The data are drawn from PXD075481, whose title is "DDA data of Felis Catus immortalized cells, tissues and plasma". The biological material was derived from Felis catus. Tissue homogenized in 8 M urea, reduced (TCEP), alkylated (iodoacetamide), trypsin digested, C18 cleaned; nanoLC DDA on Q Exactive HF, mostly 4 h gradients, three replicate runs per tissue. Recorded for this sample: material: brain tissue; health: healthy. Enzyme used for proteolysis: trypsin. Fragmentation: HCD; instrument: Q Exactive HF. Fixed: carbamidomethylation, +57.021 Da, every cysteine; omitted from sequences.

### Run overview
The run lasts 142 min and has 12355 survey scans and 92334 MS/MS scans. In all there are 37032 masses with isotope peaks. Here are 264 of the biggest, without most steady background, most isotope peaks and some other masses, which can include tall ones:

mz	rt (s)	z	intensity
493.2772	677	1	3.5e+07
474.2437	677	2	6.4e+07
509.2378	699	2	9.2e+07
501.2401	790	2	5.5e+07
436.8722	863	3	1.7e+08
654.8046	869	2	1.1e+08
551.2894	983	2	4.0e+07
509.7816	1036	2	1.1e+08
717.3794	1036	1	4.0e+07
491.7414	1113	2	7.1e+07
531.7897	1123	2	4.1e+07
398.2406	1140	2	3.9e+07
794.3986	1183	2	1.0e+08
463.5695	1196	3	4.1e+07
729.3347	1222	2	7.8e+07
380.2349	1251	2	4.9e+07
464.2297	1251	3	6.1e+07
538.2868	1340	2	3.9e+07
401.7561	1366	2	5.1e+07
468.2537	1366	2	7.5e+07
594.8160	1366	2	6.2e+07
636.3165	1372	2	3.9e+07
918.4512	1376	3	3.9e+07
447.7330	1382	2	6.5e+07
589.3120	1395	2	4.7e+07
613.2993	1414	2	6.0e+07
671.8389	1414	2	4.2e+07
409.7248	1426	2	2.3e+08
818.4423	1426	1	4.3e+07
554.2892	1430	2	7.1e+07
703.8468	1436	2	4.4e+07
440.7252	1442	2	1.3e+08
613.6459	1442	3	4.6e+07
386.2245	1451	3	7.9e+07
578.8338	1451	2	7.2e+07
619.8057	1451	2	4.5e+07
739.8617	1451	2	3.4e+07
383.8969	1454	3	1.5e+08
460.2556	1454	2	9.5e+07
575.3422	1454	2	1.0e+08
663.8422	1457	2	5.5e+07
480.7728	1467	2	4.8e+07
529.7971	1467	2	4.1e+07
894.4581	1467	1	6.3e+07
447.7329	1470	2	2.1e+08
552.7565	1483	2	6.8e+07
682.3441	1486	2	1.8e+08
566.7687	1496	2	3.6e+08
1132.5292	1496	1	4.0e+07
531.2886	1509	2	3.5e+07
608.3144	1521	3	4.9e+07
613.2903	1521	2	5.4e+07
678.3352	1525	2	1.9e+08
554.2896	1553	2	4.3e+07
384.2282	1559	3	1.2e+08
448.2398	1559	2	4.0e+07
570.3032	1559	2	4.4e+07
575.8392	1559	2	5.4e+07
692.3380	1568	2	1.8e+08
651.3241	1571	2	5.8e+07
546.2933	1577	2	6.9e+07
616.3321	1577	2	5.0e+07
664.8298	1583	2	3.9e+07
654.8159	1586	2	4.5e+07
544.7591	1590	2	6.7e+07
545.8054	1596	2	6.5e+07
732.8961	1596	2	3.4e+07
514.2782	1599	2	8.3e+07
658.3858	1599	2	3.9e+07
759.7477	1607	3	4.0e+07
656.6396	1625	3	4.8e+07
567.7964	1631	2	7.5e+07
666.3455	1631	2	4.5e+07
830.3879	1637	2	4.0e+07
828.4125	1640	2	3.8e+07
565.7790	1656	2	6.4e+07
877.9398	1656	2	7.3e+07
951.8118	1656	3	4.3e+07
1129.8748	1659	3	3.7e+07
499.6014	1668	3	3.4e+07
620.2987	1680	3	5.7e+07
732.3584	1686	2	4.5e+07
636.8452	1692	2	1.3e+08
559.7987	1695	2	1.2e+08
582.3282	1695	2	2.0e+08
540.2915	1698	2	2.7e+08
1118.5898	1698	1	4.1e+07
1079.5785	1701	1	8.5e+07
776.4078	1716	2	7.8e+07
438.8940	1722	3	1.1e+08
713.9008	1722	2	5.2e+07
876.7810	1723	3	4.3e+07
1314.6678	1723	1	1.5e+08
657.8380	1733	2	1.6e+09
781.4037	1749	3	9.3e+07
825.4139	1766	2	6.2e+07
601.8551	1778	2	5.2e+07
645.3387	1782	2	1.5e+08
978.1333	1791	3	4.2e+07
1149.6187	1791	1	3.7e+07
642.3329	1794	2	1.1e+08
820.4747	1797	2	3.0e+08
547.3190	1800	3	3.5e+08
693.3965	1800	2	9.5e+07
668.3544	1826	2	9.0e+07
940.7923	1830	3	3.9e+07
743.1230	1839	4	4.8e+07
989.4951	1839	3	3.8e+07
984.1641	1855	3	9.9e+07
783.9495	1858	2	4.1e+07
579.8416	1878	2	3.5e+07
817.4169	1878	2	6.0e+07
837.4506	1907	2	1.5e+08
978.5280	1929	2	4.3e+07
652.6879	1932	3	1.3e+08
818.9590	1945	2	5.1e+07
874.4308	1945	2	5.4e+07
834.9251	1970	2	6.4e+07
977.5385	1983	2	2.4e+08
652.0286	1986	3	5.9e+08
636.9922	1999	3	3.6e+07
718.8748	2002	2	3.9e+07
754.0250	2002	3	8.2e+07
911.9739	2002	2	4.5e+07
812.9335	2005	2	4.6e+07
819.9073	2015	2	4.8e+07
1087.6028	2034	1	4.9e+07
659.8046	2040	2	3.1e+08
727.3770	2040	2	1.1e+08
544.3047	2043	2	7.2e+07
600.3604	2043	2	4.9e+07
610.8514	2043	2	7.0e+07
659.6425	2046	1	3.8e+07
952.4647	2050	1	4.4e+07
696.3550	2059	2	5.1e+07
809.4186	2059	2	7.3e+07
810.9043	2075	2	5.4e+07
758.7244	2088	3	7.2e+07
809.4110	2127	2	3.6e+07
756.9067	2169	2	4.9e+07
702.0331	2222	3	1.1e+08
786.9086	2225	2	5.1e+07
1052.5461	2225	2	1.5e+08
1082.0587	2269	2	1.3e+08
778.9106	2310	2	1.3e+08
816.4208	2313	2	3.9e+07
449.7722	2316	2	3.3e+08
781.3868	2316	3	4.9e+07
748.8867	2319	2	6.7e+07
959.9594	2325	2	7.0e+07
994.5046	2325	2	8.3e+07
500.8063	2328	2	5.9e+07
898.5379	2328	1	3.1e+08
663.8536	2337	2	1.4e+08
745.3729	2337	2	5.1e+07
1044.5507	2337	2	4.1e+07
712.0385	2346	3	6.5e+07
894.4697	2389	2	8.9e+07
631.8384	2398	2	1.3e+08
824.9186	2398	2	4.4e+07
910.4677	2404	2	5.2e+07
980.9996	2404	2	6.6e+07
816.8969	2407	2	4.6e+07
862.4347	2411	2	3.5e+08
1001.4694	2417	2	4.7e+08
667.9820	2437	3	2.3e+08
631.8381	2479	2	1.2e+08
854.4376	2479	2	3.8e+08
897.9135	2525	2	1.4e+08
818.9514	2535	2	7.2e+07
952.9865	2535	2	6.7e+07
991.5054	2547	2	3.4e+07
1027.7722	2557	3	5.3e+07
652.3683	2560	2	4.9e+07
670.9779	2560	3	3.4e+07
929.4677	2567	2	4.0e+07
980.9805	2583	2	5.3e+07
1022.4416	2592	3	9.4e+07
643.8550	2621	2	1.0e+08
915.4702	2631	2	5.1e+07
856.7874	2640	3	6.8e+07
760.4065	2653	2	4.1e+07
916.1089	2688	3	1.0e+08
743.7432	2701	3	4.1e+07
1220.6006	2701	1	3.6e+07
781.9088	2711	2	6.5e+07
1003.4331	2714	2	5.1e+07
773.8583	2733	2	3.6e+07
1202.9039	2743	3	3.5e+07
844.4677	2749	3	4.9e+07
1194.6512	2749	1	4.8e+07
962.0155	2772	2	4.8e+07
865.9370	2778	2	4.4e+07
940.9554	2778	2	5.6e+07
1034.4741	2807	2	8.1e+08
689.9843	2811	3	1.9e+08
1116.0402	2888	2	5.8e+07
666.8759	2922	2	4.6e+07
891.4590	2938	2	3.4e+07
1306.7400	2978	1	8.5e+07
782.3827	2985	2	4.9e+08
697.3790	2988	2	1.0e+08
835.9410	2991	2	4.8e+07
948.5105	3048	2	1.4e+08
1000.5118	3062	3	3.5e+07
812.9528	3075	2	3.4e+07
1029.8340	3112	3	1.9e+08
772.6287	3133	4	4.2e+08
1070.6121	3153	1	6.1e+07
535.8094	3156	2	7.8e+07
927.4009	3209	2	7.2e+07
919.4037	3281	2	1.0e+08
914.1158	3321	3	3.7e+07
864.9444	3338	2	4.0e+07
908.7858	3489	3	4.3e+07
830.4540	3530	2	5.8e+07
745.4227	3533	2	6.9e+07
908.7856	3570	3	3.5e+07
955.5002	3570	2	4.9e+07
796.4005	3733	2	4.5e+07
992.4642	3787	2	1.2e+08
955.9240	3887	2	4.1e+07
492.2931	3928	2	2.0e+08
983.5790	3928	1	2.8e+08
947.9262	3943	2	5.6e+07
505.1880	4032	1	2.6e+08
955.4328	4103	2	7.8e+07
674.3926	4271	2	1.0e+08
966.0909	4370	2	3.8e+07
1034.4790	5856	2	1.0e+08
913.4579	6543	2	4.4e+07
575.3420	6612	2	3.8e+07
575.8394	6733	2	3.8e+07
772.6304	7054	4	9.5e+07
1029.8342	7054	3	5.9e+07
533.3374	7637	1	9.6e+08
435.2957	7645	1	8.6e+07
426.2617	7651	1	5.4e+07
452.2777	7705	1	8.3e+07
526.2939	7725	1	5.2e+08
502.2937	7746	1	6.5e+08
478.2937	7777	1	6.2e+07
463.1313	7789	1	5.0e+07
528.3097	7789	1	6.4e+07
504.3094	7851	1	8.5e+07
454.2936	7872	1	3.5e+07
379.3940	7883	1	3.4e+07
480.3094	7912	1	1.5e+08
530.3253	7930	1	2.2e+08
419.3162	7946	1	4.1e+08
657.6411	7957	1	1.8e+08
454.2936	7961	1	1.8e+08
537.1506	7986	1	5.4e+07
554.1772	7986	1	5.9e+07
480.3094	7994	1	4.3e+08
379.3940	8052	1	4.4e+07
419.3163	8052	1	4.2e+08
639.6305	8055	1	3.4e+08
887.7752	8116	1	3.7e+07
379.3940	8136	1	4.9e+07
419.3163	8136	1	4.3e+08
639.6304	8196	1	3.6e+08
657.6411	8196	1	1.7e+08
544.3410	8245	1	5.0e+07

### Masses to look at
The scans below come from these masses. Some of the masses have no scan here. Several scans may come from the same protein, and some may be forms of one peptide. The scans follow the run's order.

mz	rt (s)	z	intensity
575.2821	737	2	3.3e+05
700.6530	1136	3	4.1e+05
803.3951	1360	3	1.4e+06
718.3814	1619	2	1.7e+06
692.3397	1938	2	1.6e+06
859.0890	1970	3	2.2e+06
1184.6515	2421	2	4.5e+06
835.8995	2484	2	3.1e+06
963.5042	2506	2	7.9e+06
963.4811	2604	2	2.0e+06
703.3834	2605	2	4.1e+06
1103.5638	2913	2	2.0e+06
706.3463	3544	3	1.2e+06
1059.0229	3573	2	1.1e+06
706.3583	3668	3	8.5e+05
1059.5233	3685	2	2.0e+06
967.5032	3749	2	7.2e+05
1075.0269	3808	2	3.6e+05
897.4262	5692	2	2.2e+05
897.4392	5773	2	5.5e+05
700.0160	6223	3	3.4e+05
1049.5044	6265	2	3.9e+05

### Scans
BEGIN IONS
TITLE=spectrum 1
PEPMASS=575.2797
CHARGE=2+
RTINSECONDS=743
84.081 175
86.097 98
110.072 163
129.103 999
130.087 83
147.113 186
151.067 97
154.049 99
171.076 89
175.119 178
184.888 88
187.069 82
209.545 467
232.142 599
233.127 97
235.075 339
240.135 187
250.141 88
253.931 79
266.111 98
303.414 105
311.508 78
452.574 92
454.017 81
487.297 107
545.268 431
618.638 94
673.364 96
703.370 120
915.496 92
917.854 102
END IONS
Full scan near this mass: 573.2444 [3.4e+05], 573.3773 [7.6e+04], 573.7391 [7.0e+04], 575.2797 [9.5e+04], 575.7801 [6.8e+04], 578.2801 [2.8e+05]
Suggested sequence: SM[+15.9949]LEKPTDGR
Reliability: 85%
Protein: Angiotensin-converting enzyme (ACE, A0ABI7Z7Y4)
Marked peaks: 84.081 K-NH3 immonium | 86.097 L/I immonium | 171.076 b2-CH4SO | 175.119 y1 | 232.142 y2 | 235.075 b2 | 545.268 y5 | 673.364 y6 | 915.496 y8

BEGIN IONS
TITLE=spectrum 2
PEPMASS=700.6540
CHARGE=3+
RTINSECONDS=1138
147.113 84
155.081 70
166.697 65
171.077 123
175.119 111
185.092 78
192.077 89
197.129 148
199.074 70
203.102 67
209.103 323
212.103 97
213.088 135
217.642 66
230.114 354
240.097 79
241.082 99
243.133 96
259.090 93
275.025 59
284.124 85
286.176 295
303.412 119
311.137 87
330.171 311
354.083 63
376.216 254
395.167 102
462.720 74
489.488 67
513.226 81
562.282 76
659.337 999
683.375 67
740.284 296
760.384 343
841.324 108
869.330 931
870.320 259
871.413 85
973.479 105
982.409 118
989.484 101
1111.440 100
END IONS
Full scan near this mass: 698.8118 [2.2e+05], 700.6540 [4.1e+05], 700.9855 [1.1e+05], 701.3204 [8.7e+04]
Suggested sequence: AHGESEEEIETQTPGETQK
Reliability: 99%
Protein: A kinase-anchoring proteins AKAP-5 and AKAP-12 calmodulin (CaM)-binding domain-containing protein (AKAP12, A0ABI7Y1Y1)
Marked peaks: 147.113 y1 | 155.081 int. PG | 209.103 b2 | 212.103 int. TQ-H2O | 230.114 int. TQ | 241.082 int. EE-H2O | 243.133 int. EI | 259.090 int. EE | 284.124 int. PGE | 330.171 y6^2 | 376.216 y3 | 395.167 b4 | 513.226 int. PGETQ | 562.282 y5 | 659.337 y6 | 740.284 b7 | 760.384 y7 | 869.330 b8 | 871.413 y8-NH3 | 982.409 b9 | 989.484 y9

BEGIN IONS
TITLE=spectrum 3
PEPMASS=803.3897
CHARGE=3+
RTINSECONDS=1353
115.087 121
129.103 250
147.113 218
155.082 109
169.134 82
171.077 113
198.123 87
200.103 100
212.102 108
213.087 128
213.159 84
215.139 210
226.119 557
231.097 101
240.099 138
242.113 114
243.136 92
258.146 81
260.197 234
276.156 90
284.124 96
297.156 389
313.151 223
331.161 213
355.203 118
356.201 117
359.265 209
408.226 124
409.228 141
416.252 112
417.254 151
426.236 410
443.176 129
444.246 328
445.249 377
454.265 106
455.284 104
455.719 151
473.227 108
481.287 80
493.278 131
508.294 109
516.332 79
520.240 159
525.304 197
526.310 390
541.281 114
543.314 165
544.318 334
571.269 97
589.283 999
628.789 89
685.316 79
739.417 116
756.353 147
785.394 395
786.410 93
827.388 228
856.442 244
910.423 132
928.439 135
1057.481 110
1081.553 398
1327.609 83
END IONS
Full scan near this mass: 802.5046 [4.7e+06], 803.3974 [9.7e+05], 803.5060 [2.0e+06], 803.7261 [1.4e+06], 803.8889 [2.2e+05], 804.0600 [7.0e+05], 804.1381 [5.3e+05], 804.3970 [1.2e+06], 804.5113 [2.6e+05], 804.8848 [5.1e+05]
Suggested sequence: KGEGTPDAATEQAAPQAPVPSEEK
Reliability: 99%
Protein: Neuromodulin (GAP43, Q6S9D9)
Marked peaks: 129.103 y1-H2O | 147.113 y1 | 258.146 y2-H2O | 276.156 y2 | 284.124 int. PDA | 297.156 b3-H2O | 443.176 int. PSEE | 455.719 b10-H2O^2 | 493.278 int. PQAPV | 520.240 b11-H2O^2 | 541.281 y10^2 | 571.269 y5-H2O | 589.283 y5 | 628.789 b13^2 | 685.316 b7 | 756.353 b8 | 827.388 b9 | 856.442 y8 | 910.423 b10-H2O | 928.439 b10 | 1057.481 b11 | 1081.553 y10 | 1327.609 b14

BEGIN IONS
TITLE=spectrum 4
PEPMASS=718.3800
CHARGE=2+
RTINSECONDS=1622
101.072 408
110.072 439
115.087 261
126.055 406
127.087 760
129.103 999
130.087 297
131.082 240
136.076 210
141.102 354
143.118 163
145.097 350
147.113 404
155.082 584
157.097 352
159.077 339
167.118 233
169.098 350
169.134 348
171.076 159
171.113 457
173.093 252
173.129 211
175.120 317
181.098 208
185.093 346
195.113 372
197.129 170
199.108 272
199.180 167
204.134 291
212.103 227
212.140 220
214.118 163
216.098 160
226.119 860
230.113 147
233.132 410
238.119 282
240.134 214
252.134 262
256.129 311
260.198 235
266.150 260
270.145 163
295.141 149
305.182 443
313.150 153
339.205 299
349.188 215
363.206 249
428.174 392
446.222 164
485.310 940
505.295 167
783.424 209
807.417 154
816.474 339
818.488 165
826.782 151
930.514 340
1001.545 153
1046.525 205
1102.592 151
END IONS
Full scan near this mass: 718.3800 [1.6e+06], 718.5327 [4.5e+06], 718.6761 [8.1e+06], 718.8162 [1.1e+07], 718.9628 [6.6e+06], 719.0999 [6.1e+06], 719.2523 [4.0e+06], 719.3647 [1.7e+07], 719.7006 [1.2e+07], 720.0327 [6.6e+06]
Suggested sequence: VGGM[+15.9949]QETVLTVTGK
Reliability: 99%
Protein: Gelsolin-like domain-containing protein (SVIL, A0ABI7ZHG3)
Marked peaks: 101.072 Q immonium | 129.103 a2 | 130.087 y1-NH3 | 147.113 y1 | 157.097 b2 | 204.134 y2 | 214.118 b3 | 305.182 y3 | 505.295 y5 | 930.514 y9-NH3

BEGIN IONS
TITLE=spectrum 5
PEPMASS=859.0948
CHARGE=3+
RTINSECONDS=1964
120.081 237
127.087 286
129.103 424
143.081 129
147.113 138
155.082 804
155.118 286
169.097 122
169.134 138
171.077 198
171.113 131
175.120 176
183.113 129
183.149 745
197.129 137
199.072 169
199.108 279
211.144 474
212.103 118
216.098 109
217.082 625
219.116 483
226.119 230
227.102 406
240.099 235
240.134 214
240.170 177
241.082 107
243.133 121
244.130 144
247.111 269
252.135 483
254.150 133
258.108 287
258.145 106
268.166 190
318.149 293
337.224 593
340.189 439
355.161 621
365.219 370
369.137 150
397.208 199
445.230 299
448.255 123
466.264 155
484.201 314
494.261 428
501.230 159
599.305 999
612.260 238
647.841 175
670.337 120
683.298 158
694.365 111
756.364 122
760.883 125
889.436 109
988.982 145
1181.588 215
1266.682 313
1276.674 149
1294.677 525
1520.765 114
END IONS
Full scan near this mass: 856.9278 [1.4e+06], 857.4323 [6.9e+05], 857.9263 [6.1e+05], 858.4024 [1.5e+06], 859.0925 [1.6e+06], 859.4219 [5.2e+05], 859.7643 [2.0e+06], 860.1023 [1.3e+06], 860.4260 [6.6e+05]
Suggested sequence: EKENQDRPLALPEQEQAPGPLES
Reliability: 90%
Protein: Apolipoprotein A-IV (APOA4, M3W955)
Marked peaks: 217.082 y2-H2O | 226.119 int. APG | 240.134 b2-H2O | 252.135 int. PGP | 258.145 b2 | 268.166 int. GPL | 340.189 int. LPE | 355.161 int. PEQ | 365.219 int. PGPL | 397.208 int. GPLE | 445.230 y4 | 484.201 b4-NH3 | 494.261 int. PGPLE | 501.230 b4 | 599.305 y6 | 612.260 b5-NH3 | 647.841 b11^2 | 670.337 y7 | 683.298 int. PEQEQA | 760.883 b13^2 | 889.436 b15^2 | 988.982 b17^2 | 1181.588 b10 | 1266.682 a11 | 1276.674 b11-H2O | 1294.677 b11 | 1520.765 b13

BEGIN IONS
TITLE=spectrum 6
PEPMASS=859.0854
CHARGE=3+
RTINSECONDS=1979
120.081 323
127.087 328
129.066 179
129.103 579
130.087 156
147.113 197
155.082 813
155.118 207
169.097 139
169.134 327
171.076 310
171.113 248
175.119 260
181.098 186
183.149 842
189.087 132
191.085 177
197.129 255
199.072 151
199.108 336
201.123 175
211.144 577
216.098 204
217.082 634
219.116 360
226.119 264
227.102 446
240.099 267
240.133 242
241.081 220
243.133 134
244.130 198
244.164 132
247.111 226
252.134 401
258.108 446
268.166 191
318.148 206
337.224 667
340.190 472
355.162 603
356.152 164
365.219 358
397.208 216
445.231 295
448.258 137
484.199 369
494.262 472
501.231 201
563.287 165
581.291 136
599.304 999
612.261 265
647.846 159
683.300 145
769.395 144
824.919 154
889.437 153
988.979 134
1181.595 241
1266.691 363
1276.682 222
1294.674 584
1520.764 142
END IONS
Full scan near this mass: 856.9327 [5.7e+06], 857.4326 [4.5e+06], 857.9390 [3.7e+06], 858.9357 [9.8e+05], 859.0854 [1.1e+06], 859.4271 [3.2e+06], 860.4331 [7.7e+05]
Same precursor as scan 5 and at about the same time. Shared peaks include that scan's b10, b11, b11^2, b13, b15^2, b17^2, y4 and y6.
Suggested sequence: EKENQDRPLALPEQEQAPGPLES
Reliability: 90%
Protein: Apolipoprotein A-IV (APOA4, M3W955)
Marked peaks: 217.082 y2-H2O | 226.119 int. APG | 240.133 b2-H2O | 252.134 int. PGP | 268.166 int. GPL | 340.190 int. LPE | 355.162 int. PEQ | 365.219 int. PGPL | 397.208 int. GPLE | 445.231 y4 | 484.199 b4-NH3 | 494.262 int. PGPLE | 501.231 b4 | 581.291 y6-H2O | 599.304 y6 | 612.261 b5-NH3 | 647.846 b11^2 | 683.300 int. PEQEQA | 824.919 b14^2 | 889.437 b15^2 | 988.979 b17^2 | 1181.595 b10 | 1276.682 b11-H2O | 1294.674 b11 | 1520.764 b13

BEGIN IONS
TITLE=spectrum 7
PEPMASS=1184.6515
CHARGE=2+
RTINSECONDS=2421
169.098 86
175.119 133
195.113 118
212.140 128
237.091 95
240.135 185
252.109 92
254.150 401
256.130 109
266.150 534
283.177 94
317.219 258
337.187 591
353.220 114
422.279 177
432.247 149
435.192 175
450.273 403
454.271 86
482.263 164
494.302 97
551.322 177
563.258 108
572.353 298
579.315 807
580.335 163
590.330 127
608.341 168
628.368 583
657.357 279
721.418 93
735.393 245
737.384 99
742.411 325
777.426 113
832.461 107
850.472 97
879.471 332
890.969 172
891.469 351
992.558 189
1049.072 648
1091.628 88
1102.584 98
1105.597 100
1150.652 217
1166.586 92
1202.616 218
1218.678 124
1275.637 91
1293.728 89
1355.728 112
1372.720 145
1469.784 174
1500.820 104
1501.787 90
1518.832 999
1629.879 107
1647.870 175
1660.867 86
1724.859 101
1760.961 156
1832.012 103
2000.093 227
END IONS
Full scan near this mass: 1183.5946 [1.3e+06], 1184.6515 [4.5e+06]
Suggested sequence: GTLPPAALEPQTTVIHNPVDGIK
Reliability: 99%
Protein: calcium/calmodulin-dependent protein kinase (CAMK2B, A0ABI7XGT9)
Marked peaks: 169.098 int. PA | 195.113 int. PP | 240.135 int. PAA | 252.109 int. HN | 254.150 b3-H2O | 266.150 int. PPA | 317.219 y3 | 337.187 int. PPAA | 353.220 int. PAAL | 432.247 y4 | 450.273 int. PPAAL | 482.263 int. PAALE | 579.315 int. PPAALE | 590.330 b7-H2O | 608.341 b7 | 628.368 y6 | 721.418 b8 | 742.411 y7 | 832.461 b9-H2O | 850.472 b9 | 879.471 y8 | 992.558 y9 | 1049.072 y20^2 | 1091.628 y10 | 1102.584 b22-H2O^2 | 1293.728 y12 | 1500.820 y14-H2O | 1501.787 y14-NH3 | 1518.832 y14 | 1629.879 y15-H2O | 1647.870 y15 | 1760.961 y16 | 1832.012 y17 | 2000.093 y19

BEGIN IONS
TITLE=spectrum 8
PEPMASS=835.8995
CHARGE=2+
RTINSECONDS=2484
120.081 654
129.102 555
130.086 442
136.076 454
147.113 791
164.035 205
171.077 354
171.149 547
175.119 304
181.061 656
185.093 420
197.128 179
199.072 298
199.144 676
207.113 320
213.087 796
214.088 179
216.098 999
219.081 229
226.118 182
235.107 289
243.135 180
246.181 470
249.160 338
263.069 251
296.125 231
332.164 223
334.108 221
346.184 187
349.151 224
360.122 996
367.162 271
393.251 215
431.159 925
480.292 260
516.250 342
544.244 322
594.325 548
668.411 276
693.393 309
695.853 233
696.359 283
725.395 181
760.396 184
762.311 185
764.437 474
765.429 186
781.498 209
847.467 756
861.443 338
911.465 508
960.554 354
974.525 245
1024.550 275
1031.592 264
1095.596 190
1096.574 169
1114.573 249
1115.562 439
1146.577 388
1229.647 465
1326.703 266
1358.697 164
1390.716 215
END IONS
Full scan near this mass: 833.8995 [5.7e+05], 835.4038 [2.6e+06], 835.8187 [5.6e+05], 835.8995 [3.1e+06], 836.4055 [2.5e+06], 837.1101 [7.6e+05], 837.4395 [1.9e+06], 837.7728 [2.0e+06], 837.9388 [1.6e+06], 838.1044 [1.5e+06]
Suggested sequence: YLTM[+15.9949]GDLTTALEGNR
Reliability: 90%
Protein: Branched-chain-amino-acid aminotransferase (BCAT1, A0ABI7XPE7)
Marked peaks: 136.076 Y immonium | 175.119 y1 | 249.160 a2 | 346.184 y3 | 760.396 y7 | 861.443 y8 | 974.525 y9 | 1146.577 y11

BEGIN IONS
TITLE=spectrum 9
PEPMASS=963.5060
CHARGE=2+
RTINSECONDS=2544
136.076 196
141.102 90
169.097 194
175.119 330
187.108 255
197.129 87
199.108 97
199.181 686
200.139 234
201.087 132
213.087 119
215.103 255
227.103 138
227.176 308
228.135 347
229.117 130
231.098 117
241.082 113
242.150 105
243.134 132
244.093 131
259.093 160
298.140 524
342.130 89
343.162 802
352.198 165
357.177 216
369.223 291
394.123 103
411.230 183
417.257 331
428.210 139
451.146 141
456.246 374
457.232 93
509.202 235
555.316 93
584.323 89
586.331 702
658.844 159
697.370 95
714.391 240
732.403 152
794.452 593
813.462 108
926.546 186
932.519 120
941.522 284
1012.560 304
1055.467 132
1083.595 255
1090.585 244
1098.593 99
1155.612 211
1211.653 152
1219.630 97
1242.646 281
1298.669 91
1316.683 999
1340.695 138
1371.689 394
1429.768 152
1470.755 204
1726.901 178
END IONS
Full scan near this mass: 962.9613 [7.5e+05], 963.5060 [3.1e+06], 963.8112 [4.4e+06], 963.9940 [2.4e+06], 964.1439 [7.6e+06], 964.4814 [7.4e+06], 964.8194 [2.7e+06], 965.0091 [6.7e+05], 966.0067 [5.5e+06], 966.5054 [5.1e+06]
Suggested sequence: LLETEEQAAFPLGGTPPR
Reliability: 99%
Protein: Amine oxidase (AOC3, A0ABI7X855)
Marked peaks: 175.119 y1 | 199.181 a2 | 227.176 b2 | 228.135 int. LGG | 352.198 y3-NH3 | 369.223 y3 | 794.452 y8 | 941.522 y9 | 1012.560 y10 | 1083.595 y11 | 1211.653 y12 | 1340.695 y13
Probably co-isolated: LIDDYGVEEEPAELPEGTSLTVDNKR (3+), giving 417.257 y3 | 457.232 b4 | 732.403 y6 | 932.519 y8 | 1090.585 y10 | 1219.630 y11 | 1316.683 y12 | 1429.768 y13 | 1726.901 y16

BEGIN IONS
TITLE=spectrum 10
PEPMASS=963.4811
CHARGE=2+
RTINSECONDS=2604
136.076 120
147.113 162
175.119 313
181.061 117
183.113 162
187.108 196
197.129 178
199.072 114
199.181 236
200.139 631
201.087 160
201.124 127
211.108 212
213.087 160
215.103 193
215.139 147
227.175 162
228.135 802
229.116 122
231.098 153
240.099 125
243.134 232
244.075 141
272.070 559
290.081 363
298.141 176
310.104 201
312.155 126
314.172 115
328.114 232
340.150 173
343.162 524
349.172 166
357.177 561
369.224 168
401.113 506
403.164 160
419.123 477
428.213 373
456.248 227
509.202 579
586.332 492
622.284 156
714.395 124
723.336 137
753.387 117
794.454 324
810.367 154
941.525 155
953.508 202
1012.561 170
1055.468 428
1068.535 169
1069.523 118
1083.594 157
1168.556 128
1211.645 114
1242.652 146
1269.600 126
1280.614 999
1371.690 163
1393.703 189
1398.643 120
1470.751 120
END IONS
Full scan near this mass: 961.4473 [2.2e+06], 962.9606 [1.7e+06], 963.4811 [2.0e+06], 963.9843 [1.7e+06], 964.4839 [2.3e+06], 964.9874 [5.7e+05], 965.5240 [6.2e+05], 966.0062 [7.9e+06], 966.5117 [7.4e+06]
Same precursor as scan 9. The peaks in common include scan 9's b2, y1, y3, y8, y9, y10, y11 and y12.
Suggested sequence: LLETEEQAAFPLGGTPPR
Reliability: 90%
Protein: Amine oxidase (AOC3, A0ABI7X855)
Marked peaks: 175.119 y1 | 199.181 a2 | 227.175 b2 | 369.224 y3 | 794.454 y8 | 941.525 y9 | 1012.561 y10 | 1083.594 y11 | 1211.645 y12
Probably co-isolated: NLEAVETLGSTSTICSDK (2+), giving 147.113 y1 | 228.135 b2 | 349.172 y3 | 357.177 b3 | 428.213 b4 | 509.202 y4 | 622.284 y5 | 723.336 y6 | 810.367 y7 | 1055.468 y10 | 1168.556 y11 | 1269.600 y12 | 1398.643 y13

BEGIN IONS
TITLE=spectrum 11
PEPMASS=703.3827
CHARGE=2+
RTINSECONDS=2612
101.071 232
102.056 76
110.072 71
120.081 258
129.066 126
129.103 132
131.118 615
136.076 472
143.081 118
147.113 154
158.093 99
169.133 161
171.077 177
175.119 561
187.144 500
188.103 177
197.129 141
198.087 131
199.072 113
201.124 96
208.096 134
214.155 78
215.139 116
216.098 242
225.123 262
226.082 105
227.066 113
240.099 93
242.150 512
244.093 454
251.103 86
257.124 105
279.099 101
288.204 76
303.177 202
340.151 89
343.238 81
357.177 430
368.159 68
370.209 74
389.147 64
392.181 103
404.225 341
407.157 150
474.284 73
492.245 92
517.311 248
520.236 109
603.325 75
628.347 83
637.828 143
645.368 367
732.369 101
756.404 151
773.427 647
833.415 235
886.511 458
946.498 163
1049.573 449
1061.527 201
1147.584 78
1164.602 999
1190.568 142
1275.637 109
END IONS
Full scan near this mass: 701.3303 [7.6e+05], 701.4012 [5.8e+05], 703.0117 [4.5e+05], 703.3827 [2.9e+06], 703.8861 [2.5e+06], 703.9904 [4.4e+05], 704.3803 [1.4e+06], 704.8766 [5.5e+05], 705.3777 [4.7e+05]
Suggested sequence: IQDYLQQLTGAR
Reliability: 99%
Protein: Glutaredoxin-1 (GLRX, A0ABI7WSP4)
Marked peaks: 101.071 Q immonium | 129.066 int. GA | 136.076 Y immonium | 158.093 y1-NH3 | 175.119 y1 | 187.144 int. LT-CO | 197.129 int. LT-H2O | 214.155 a2 | 215.139 int. LT | 216.098 int. QD-CO | 225.123 b2-NH3 | 242.150 b2 | 244.093 int. QD | 251.103 int. DY-CO | 257.124 int. QQ | 279.099 int. DY | 303.177 y3 | 340.151 b3-NH3 | 357.177 b3 | 370.209 int. LQQ | 392.181 int. DYL | 404.225 y4 | 407.157 int. QDY | 492.245 a4 | 517.311 y5 | 520.236 b4 | 628.347 y6-NH3 | 637.828 y11-H2O^2 | 645.368 y6 | 756.404 y7-NH3 | 773.427 y7 | 886.511 y8 | 1049.573 y9 | 1147.584 y10-NH3 | 1164.602 y10 | 1275.637 y11-NH3

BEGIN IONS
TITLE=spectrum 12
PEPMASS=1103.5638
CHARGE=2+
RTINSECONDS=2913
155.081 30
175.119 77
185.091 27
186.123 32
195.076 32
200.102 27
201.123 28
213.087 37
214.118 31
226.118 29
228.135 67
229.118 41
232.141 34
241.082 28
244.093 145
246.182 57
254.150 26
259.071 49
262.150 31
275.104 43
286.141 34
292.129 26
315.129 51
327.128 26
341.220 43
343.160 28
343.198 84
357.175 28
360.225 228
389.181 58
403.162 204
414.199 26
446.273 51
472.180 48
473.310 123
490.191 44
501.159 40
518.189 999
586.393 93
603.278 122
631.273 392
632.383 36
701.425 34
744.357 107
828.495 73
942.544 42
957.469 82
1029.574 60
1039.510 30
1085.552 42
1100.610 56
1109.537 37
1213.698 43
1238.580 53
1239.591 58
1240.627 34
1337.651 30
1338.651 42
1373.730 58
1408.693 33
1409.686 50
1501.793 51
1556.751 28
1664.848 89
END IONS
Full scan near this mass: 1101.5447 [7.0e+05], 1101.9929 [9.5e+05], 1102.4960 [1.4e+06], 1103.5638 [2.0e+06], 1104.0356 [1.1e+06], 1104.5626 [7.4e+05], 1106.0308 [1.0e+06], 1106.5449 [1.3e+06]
Suggested sequence: AQDAGVYQCLASNPVGTIVSR
Reliability: 90%
Protein: Contactin 2 (CNTN2, A0ABI7YL48)
Marked peaks: 175.119 y1 | 200.102 b2 | 262.150 y2 | 315.129 b3 | 632.383 y6 | 828.495 y8 | 942.544 y9 | 1029.574 y10 | 1100.610 y11 | 1213.698 y12 | 1373.730 y13 | 1501.793 y14 | 1664.848 y15

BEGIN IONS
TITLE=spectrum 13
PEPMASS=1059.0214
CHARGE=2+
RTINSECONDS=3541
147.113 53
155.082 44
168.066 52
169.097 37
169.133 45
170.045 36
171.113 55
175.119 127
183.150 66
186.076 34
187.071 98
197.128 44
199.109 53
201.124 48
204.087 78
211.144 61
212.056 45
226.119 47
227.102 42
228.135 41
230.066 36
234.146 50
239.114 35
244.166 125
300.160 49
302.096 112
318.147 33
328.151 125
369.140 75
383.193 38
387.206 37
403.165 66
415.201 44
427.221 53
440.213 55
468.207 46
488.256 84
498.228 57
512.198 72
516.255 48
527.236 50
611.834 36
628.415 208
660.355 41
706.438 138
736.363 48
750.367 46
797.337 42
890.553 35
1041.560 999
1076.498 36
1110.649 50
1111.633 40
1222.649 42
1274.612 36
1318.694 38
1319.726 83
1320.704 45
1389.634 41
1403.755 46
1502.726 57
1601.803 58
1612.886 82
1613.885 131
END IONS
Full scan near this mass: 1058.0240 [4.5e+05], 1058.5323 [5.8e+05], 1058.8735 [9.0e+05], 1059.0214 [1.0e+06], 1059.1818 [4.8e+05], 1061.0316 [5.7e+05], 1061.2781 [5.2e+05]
Suggested sequence: TPM[+15.9949]GIVLDALEQQEENVSK
Reliability: 90%
Protein: PRA1 family protein (ARL6IP5, A0ABI7W5B2)
Marked peaks: 147.113 y1 | 171.113 a2 | 199.109 b2 | 234.146 y2 | 318.147 a3 | 403.165 b4 | 488.256 a5 | 498.228 b5-H2O | 516.255 b5 | 1274.612 y11 | 1389.634 y12 | 1502.726 y13 | 1601.803 y14

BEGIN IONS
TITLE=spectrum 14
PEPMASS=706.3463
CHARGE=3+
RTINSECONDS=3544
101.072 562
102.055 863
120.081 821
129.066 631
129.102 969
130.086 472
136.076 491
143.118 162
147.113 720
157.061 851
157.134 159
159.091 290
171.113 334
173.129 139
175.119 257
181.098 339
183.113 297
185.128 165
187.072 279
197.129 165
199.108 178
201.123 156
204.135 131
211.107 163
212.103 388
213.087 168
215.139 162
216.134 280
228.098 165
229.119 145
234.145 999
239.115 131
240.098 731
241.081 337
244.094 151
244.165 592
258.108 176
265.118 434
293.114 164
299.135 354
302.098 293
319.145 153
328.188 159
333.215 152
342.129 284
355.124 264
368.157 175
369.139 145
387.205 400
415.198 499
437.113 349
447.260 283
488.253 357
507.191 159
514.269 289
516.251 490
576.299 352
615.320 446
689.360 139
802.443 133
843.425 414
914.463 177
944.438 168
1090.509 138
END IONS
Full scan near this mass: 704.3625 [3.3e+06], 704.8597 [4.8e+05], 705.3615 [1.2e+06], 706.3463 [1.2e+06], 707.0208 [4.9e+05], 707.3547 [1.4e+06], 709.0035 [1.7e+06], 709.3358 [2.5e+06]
The same neutral mass as scan 13, at another charge and at about the same time. Recurring here: that scan's b2, b5, y1 and y2.
Suggested sequence: TPM[+15.9949]GIVLDALEQQEENVSK
Reliability: 99%
Protein: PRA1 family protein (ARL6IP5, A0ABI7W5B2)
Marked peaks: 101.072 Q immonium | 102.055 E immonium | 129.102 y1-H2O | 130.086 y1-NH3 | 147.113 y1 | 171.113 a2 | 181.098 b2-H2O | 199.108 b2 | 216.134 y2-H2O | 234.145 y2 | 328.188 int. VLD | 333.215 y3 | 415.198 int. PM[+15.9949]GI | 447.260 y4 | 488.253 a5 | 514.269 int. PM[+15.9949]GIV | 516.251 b5 | 576.299 y5 | 615.320 b6 | 843.425 b8 | 914.463 b9 | 944.438 y8-NH3 | 1090.509 y9

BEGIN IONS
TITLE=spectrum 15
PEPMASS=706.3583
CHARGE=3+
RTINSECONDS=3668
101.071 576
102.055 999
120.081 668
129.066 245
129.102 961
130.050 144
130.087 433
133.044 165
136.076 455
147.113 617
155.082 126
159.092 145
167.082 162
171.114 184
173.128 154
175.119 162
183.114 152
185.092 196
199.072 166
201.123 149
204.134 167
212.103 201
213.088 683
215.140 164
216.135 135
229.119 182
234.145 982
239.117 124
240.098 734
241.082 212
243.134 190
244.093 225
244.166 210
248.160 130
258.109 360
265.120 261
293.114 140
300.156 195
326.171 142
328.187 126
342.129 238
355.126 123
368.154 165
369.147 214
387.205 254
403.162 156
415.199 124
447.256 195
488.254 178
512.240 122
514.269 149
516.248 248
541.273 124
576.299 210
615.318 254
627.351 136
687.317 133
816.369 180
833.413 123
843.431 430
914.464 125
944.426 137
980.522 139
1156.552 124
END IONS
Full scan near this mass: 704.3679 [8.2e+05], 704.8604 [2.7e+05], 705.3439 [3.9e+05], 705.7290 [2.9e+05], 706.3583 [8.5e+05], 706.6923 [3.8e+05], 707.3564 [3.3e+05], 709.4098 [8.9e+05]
The same neutral mass as scan 13, at another charge, but 2 min later. Shared peaks include scan 13's b4, b5, y1 and y2.
Suggested sequence: TPM[+15.9949]GIVLDALEQQEENVSK
Reliability: 99%
Protein: PRA1 family protein (ARL6IP5, A0ABI7W5B2)
Marked peaks: 101.071 Q immonium | 102.055 E immonium | 129.102 y1-H2O | 130.087 y1-NH3 | 147.113 y1 | 171.114 a2 | 216.135 y2-H2O | 234.145 y2 | 300.156 int. LDA | 328.187 int. VLD | 403.162 b4 | 415.199 int. PM[+15.9949]GI | 447.256 y4 | 488.254 a5 | 514.269 int. PM[+15.9949]GIV | 516.248 b5 | 576.299 y5 | 615.318 b6 | 627.351 int. PM[+15.9949]GIVL | 816.369 y7-NH3 | 843.431 b8 | 914.464 b9 | 944.426 y8-NH3

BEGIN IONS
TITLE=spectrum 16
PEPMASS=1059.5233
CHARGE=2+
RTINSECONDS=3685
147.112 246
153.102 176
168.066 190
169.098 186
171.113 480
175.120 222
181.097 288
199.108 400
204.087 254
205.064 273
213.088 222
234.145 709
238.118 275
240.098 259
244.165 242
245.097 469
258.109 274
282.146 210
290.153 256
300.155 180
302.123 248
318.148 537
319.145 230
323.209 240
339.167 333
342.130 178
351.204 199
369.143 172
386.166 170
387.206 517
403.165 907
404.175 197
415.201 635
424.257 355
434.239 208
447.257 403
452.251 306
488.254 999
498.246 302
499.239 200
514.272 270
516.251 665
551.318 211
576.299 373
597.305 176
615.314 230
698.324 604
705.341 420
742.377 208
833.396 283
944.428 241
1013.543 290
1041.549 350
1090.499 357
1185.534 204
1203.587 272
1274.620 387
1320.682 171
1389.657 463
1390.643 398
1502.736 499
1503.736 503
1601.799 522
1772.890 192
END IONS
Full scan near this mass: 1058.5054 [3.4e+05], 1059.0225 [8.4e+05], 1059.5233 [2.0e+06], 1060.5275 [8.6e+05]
Suggested sequence: TPM[+15.9949]GIVLDALEQQEENVSK as its M+1 isotope
Reliability: 98%
Protein: PRA1 family protein (ARL6IP5, A0ABI7W5B2)
Marked peaks: 147.112 y1 | 171.113 a2 | 181.097 b2-H2O | 199.108 b2 | 205.064 int. M[+15.9949]G | 234.145 y2 | 240.098 int. EQ-H2O | 245.097 int. PM[+15.9949] | 258.109 int. EQ | 282.146 b3-CH4SO | 300.155 int. LDA | 318.148 a3 | 339.167 b4-CH4SO | 386.166 int. EQQ | 403.165 b4 | 415.201 int. PM[+15.9949]GI | 447.257 y4 | 452.251 b5-CH4SO | 488.254 a5 | 498.246 b5-H2O | 514.272 int. PM[+15.9949]GIV | 516.251 b5 | 551.318 b6-CH4SO | 576.299 y5 | 597.305 b6-H2O | 615.314 b6 | 705.341 y6 | 833.396 y7 | 944.428 y8-NH3 | 1090.499 y9 | 1203.587 y10 | 1274.620 y11 | 1389.657 y12 | 1502.736 y13 | 1503.736 y13+i | 1601.799 y14

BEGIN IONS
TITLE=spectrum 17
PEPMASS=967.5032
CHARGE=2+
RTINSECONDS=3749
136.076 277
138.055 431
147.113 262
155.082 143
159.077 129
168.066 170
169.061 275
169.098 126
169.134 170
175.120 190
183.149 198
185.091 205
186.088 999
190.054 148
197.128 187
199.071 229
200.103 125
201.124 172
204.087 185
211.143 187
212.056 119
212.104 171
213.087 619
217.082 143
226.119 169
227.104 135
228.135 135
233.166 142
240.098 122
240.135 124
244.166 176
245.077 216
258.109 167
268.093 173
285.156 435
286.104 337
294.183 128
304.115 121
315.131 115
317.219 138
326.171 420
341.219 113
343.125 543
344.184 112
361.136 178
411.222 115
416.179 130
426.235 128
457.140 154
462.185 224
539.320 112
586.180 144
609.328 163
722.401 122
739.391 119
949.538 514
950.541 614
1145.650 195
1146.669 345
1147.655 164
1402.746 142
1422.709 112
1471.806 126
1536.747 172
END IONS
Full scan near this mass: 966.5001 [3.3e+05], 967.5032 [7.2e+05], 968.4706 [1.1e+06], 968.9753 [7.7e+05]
Suggested sequence: GQVLNSNELQELYEGLK
Reliability: 99%
Protein: Pyridoxal kinase (PDXK, A0ABI7XNQ4)
Marked peaks: 136.076 Y immonium | 147.113 y1 | 169.061 b2-NH3 | 186.088 b2 | 285.156 b3 | 317.219 y3 | 341.219 int. QVL | 609.328 y5 | 722.401 y6 | 1422.709 y12 | 1536.747 y13

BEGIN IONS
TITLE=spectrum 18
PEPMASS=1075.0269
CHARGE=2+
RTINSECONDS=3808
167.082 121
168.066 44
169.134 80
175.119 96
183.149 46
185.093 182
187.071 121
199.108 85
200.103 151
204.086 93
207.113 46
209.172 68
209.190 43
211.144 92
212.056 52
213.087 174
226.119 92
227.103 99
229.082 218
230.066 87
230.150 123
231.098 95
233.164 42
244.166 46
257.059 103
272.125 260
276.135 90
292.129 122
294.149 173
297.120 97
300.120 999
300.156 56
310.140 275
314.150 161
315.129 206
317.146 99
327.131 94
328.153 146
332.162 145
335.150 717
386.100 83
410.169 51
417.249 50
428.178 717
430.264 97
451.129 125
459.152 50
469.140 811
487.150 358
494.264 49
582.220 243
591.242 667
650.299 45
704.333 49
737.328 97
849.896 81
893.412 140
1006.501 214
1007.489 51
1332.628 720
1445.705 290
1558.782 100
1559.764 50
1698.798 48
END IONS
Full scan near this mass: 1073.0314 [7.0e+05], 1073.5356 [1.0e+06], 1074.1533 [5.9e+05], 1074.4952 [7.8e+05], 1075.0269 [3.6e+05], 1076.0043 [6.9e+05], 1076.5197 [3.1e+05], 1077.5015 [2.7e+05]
Suggested sequence: [+42.0106]-ADAQYILPNDIGVSSLDCR
Reliability: 99%
Protein: Dipeptidyl aminopeptidase III (P3H1, A0ABI8ASH2)
Marked peaks: 175.119 y1 | 183.149 int. LP-CO | 187.071 int. DA | 200.103 int. AQ | 211.144 int. LP | 229.082 b2 | 272.125 a3 | 292.129 int. QY | 300.120 b3 | 315.129 int. DAQ | 327.131 int. PND | 335.150 y2 | 410.169 b4-H2O | 428.178 b4 | 591.242 b5 | 650.299 y5 | 704.333 b6 | 737.328 y6 | 893.412 y8 | 1006.501 y9 | 1332.628 y12 | 1445.705 y13 | 1558.782 y14

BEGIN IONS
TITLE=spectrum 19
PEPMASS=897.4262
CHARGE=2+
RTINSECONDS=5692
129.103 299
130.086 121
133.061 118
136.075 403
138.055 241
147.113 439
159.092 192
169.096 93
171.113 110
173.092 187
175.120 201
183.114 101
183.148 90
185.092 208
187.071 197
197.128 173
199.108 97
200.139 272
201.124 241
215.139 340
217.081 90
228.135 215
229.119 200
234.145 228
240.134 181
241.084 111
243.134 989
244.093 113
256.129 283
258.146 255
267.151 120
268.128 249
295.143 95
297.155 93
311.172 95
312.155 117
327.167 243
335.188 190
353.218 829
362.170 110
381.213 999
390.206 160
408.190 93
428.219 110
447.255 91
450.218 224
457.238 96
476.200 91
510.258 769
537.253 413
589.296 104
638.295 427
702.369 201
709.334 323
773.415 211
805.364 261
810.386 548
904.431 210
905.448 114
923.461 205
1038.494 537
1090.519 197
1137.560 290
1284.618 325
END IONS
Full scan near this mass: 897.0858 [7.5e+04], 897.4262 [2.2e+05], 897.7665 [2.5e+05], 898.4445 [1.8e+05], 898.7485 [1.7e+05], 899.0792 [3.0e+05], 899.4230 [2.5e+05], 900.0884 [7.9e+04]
Suggested sequence: [-17.0265]-QGVLEFVDITATSDTSK
Reliability: 90%
Protein: Glutaredoxin-1 (GLRX, A0ABI7WSP4)
Marked peaks: 129.103 y1-H2O | 130.086 y1-NH3 | 147.113 y1 | 173.092 int. TA | 197.128 int. IT-H2O | 201.124 int. DI-CO | 215.139 int. IT | 217.081 int. DT | 229.119 int. DI | 234.145 y2 | 240.134 a3 | 243.134 int. LE | 268.128 b3 | 335.188 y3 | 353.218 a4 | 362.170 int. FVD | 381.213 b4 | 450.218 y4 | 510.258 b5 | 537.253 y5 | 638.295 y6 | 709.334 y7 | 810.386 y8 | 905.448 y9-H2O | 923.461 y9 | 1038.494 y10 | 1137.560 y11 | 1284.618 y12

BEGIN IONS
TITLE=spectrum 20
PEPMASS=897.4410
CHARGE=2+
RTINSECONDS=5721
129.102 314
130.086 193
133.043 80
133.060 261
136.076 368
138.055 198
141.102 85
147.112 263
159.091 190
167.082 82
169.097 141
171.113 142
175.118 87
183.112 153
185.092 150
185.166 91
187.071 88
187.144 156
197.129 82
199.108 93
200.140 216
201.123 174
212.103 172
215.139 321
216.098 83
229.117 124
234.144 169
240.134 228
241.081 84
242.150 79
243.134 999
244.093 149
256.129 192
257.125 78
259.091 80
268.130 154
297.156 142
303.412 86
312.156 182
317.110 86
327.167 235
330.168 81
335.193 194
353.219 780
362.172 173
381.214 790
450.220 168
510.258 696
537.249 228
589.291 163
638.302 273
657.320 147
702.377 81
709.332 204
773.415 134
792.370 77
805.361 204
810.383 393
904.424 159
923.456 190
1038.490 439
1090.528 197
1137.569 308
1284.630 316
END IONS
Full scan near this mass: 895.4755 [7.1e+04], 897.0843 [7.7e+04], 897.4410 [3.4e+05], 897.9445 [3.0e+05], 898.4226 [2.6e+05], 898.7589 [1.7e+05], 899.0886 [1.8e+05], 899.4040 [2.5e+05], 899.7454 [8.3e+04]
Same precursor as scan 19 and at about the same time. The peaks in common include scan 19's y5, y6, y7, y8, y9, y10, y11 and y12.
Suggested sequence: [-17.0265]-QGVLEFVDITATSDTSK
Reliability: 99%
Protein: Glutaredoxin-1 (GLRX, A0ABI7WSP4)
Marked peaks: 129.102 y1-H2O | 130.086 y1-NH3 | 147.112 y1 | 234.144 y2 | 240.134 a3 | 268.130 b3 | 312.156 int. DIT-H2O | 330.168 int. DIT | 335.193 y3 | 353.219 a4 | 362.172 int. FVD | 381.214 b4 | 450.220 y4 | 510.258 b5 | 537.249 y5 | 638.302 y6 | 657.320 b6 | 709.332 y7 | 792.370 y8-H2O | 810.383 y8 | 923.456 y9 | 1038.490 y10 | 1137.569 y11 | 1284.630 y12

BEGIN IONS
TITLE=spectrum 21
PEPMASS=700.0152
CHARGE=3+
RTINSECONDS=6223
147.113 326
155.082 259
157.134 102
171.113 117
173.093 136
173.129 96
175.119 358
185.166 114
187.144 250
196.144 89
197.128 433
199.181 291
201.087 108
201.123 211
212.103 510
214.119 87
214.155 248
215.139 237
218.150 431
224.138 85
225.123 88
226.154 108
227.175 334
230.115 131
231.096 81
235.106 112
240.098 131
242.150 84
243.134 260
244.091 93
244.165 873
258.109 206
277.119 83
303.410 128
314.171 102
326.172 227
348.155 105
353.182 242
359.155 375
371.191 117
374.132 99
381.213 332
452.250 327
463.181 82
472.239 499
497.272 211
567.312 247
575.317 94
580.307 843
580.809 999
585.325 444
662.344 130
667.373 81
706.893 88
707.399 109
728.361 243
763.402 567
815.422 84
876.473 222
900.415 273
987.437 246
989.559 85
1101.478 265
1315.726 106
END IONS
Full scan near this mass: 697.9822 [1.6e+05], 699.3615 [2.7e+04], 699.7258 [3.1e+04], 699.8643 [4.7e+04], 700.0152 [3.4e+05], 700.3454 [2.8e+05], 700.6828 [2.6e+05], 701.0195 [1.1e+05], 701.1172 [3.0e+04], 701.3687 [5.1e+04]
Suggested sequence: ITEQLIEAVNSGDFEAYAK
Reliability: 99%
Protein: calcium/calmodulin-dependent protein kinase (CAMK2B, A0ABI7XGT9)
Marked peaks: 147.113 y1 | 187.144 a2 | 197.128 b2-H2O | 201.123 y2-NH3 | 215.139 b2 | 218.150 y2 | 314.171 int. IEA | 326.172 b3-H2O | 348.155 int. FEA | 353.182 int. EQL-H2O | 359.155 int. TEQ | 371.191 int. EQL | 374.132 int. NSGD | 381.213 y3 | 452.250 y4 | 463.181 int. DFEA | 472.239 b4 | 567.312 b5-H2O | 585.325 b5 | 728.361 y6 | 900.415 y8 | 987.437 y9 | 1101.478 y10

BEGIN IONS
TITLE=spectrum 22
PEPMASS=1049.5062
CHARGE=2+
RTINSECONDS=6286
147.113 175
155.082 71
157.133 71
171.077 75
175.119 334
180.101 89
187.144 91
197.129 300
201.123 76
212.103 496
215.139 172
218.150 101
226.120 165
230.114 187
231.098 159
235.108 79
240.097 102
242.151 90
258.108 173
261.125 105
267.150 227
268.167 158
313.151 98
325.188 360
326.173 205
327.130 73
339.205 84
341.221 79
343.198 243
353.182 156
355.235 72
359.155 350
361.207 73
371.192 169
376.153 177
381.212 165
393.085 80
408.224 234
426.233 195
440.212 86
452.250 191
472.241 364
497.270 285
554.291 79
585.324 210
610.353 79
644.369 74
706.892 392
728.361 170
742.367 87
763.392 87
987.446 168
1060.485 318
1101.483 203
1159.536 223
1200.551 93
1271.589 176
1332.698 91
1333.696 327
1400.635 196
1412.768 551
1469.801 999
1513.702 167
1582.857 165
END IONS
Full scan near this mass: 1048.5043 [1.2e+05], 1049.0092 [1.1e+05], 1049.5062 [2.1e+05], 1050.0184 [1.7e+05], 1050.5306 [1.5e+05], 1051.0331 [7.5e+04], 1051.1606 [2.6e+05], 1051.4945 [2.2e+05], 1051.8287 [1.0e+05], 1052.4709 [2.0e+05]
Same neutral mass as scan 21, at another charge. Recurring here: that scan's b5, y1, y2, y3, y4, y6, y9 and y10.
Suggested sequence: ITEQLIEAVNSGDFEAYAK
Reliability: 95%
Protein: calcium/calmodulin-dependent protein kinase (CAMK2B, A0ABI7XGT9)
Marked peaks: 147.113 y1 | 187.144 a2 | 197.129 b2-H2O | 201.123 y2-NH3 | 215.139 b2 | 218.150 y2 | 326.173 b3-H2O | 353.182 int. EQL-H2O | 355.235 int. QLI | 359.155 int. TEQ | 371.192 int. EQL | 381.212 y3 | 452.250 y4 | 472.241 b4 | 585.324 b5 | 728.361 y6 | 987.446 y9 | 1101.483 y10 | 1200.551 y11 | 1271.589 y12 | 1400.635 y13

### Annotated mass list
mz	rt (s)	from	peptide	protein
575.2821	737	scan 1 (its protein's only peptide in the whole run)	SM[+15.9949]LEKPTDGR	ACE (rests on one peptide)
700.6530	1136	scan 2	AHGESEEEIETQTPGETQK	AKAP12
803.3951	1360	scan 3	KGEGTPDAATEQAAPQAPVPSEEK	GAP43
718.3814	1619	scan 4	VGGM[+15.9949]QETVLTVTGK	SVIL
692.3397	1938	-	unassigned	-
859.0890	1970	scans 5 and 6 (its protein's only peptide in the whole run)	EKENQDRPLALPEQEQAPGPLES	APOA4 (rests on one peptide)
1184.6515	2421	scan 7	GTLPPAALEPQTTVIHNPVDGIK	CAMK2B
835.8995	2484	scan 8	YLTM[+15.9949]GDLTTALEGNR	BCAT1
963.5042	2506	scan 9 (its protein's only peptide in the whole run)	LLETEEQAAFPLGGTPPR	AOC3 (rests on one peptide)
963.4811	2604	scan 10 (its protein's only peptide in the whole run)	LLETEEQAAFPLGGTPPR	AOC3 (rests on one peptide)
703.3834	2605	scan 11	IQDYLQQLTGAR	GLRX
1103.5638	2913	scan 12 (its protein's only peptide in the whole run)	AQDAGVYQCLASNPVGTIVSR	CNTN2 (rests on one peptide)
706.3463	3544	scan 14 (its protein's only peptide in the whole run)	TPM[+15.9949]GIVLDALEQQEENVSK	ARL6IP5 (rests on one peptide)
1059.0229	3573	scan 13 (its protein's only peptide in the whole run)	TPM[+15.9949]GIVLDALEQQEENVSK	ARL6IP5 (rests on one peptide)
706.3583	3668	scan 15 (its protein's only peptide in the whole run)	TPM[+15.9949]GIVLDALEQQEENVSK	ARL6IP5 (rests on one peptide)
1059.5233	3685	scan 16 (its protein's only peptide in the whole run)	TPM[+15.9949]GIVLDALEQQEENVSK as its M+1 isotope	ARL6IP5 (rests on one peptide)
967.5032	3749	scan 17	GQVLNSNELQELYEGLK	PDXK
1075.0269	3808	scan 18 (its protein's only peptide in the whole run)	[+42.0106]-ADAQYILPNDIGVSSLDCR	P3H1 (rests on one peptide)
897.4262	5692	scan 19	[-17.0265]-QGVLEFVDITATSDTSK	GLRX
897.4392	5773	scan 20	[-17.0265]-QGVLEFVDITATSDTSK	GLRX
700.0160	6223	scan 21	ITEQLIEAVNSGDFEAYAK	CAMK2B
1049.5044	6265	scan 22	ITEQLIEAVNSGDFEAYAK	CAMK2B

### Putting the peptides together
- Scans 7, 21 and 22: 2 peptides of calcium/calmodulin-dependent protein kinase (CAMK2B, A0ABI7XGT9). These scans cover residues 509-531 and 556-574 of its 681 residues.
- Scans 11, 19 and 20: 2 peptides of Glutaredoxin-1 (GLRX, A0ABI7WSP4). These scans cover residues 40-68 of its 106 residues.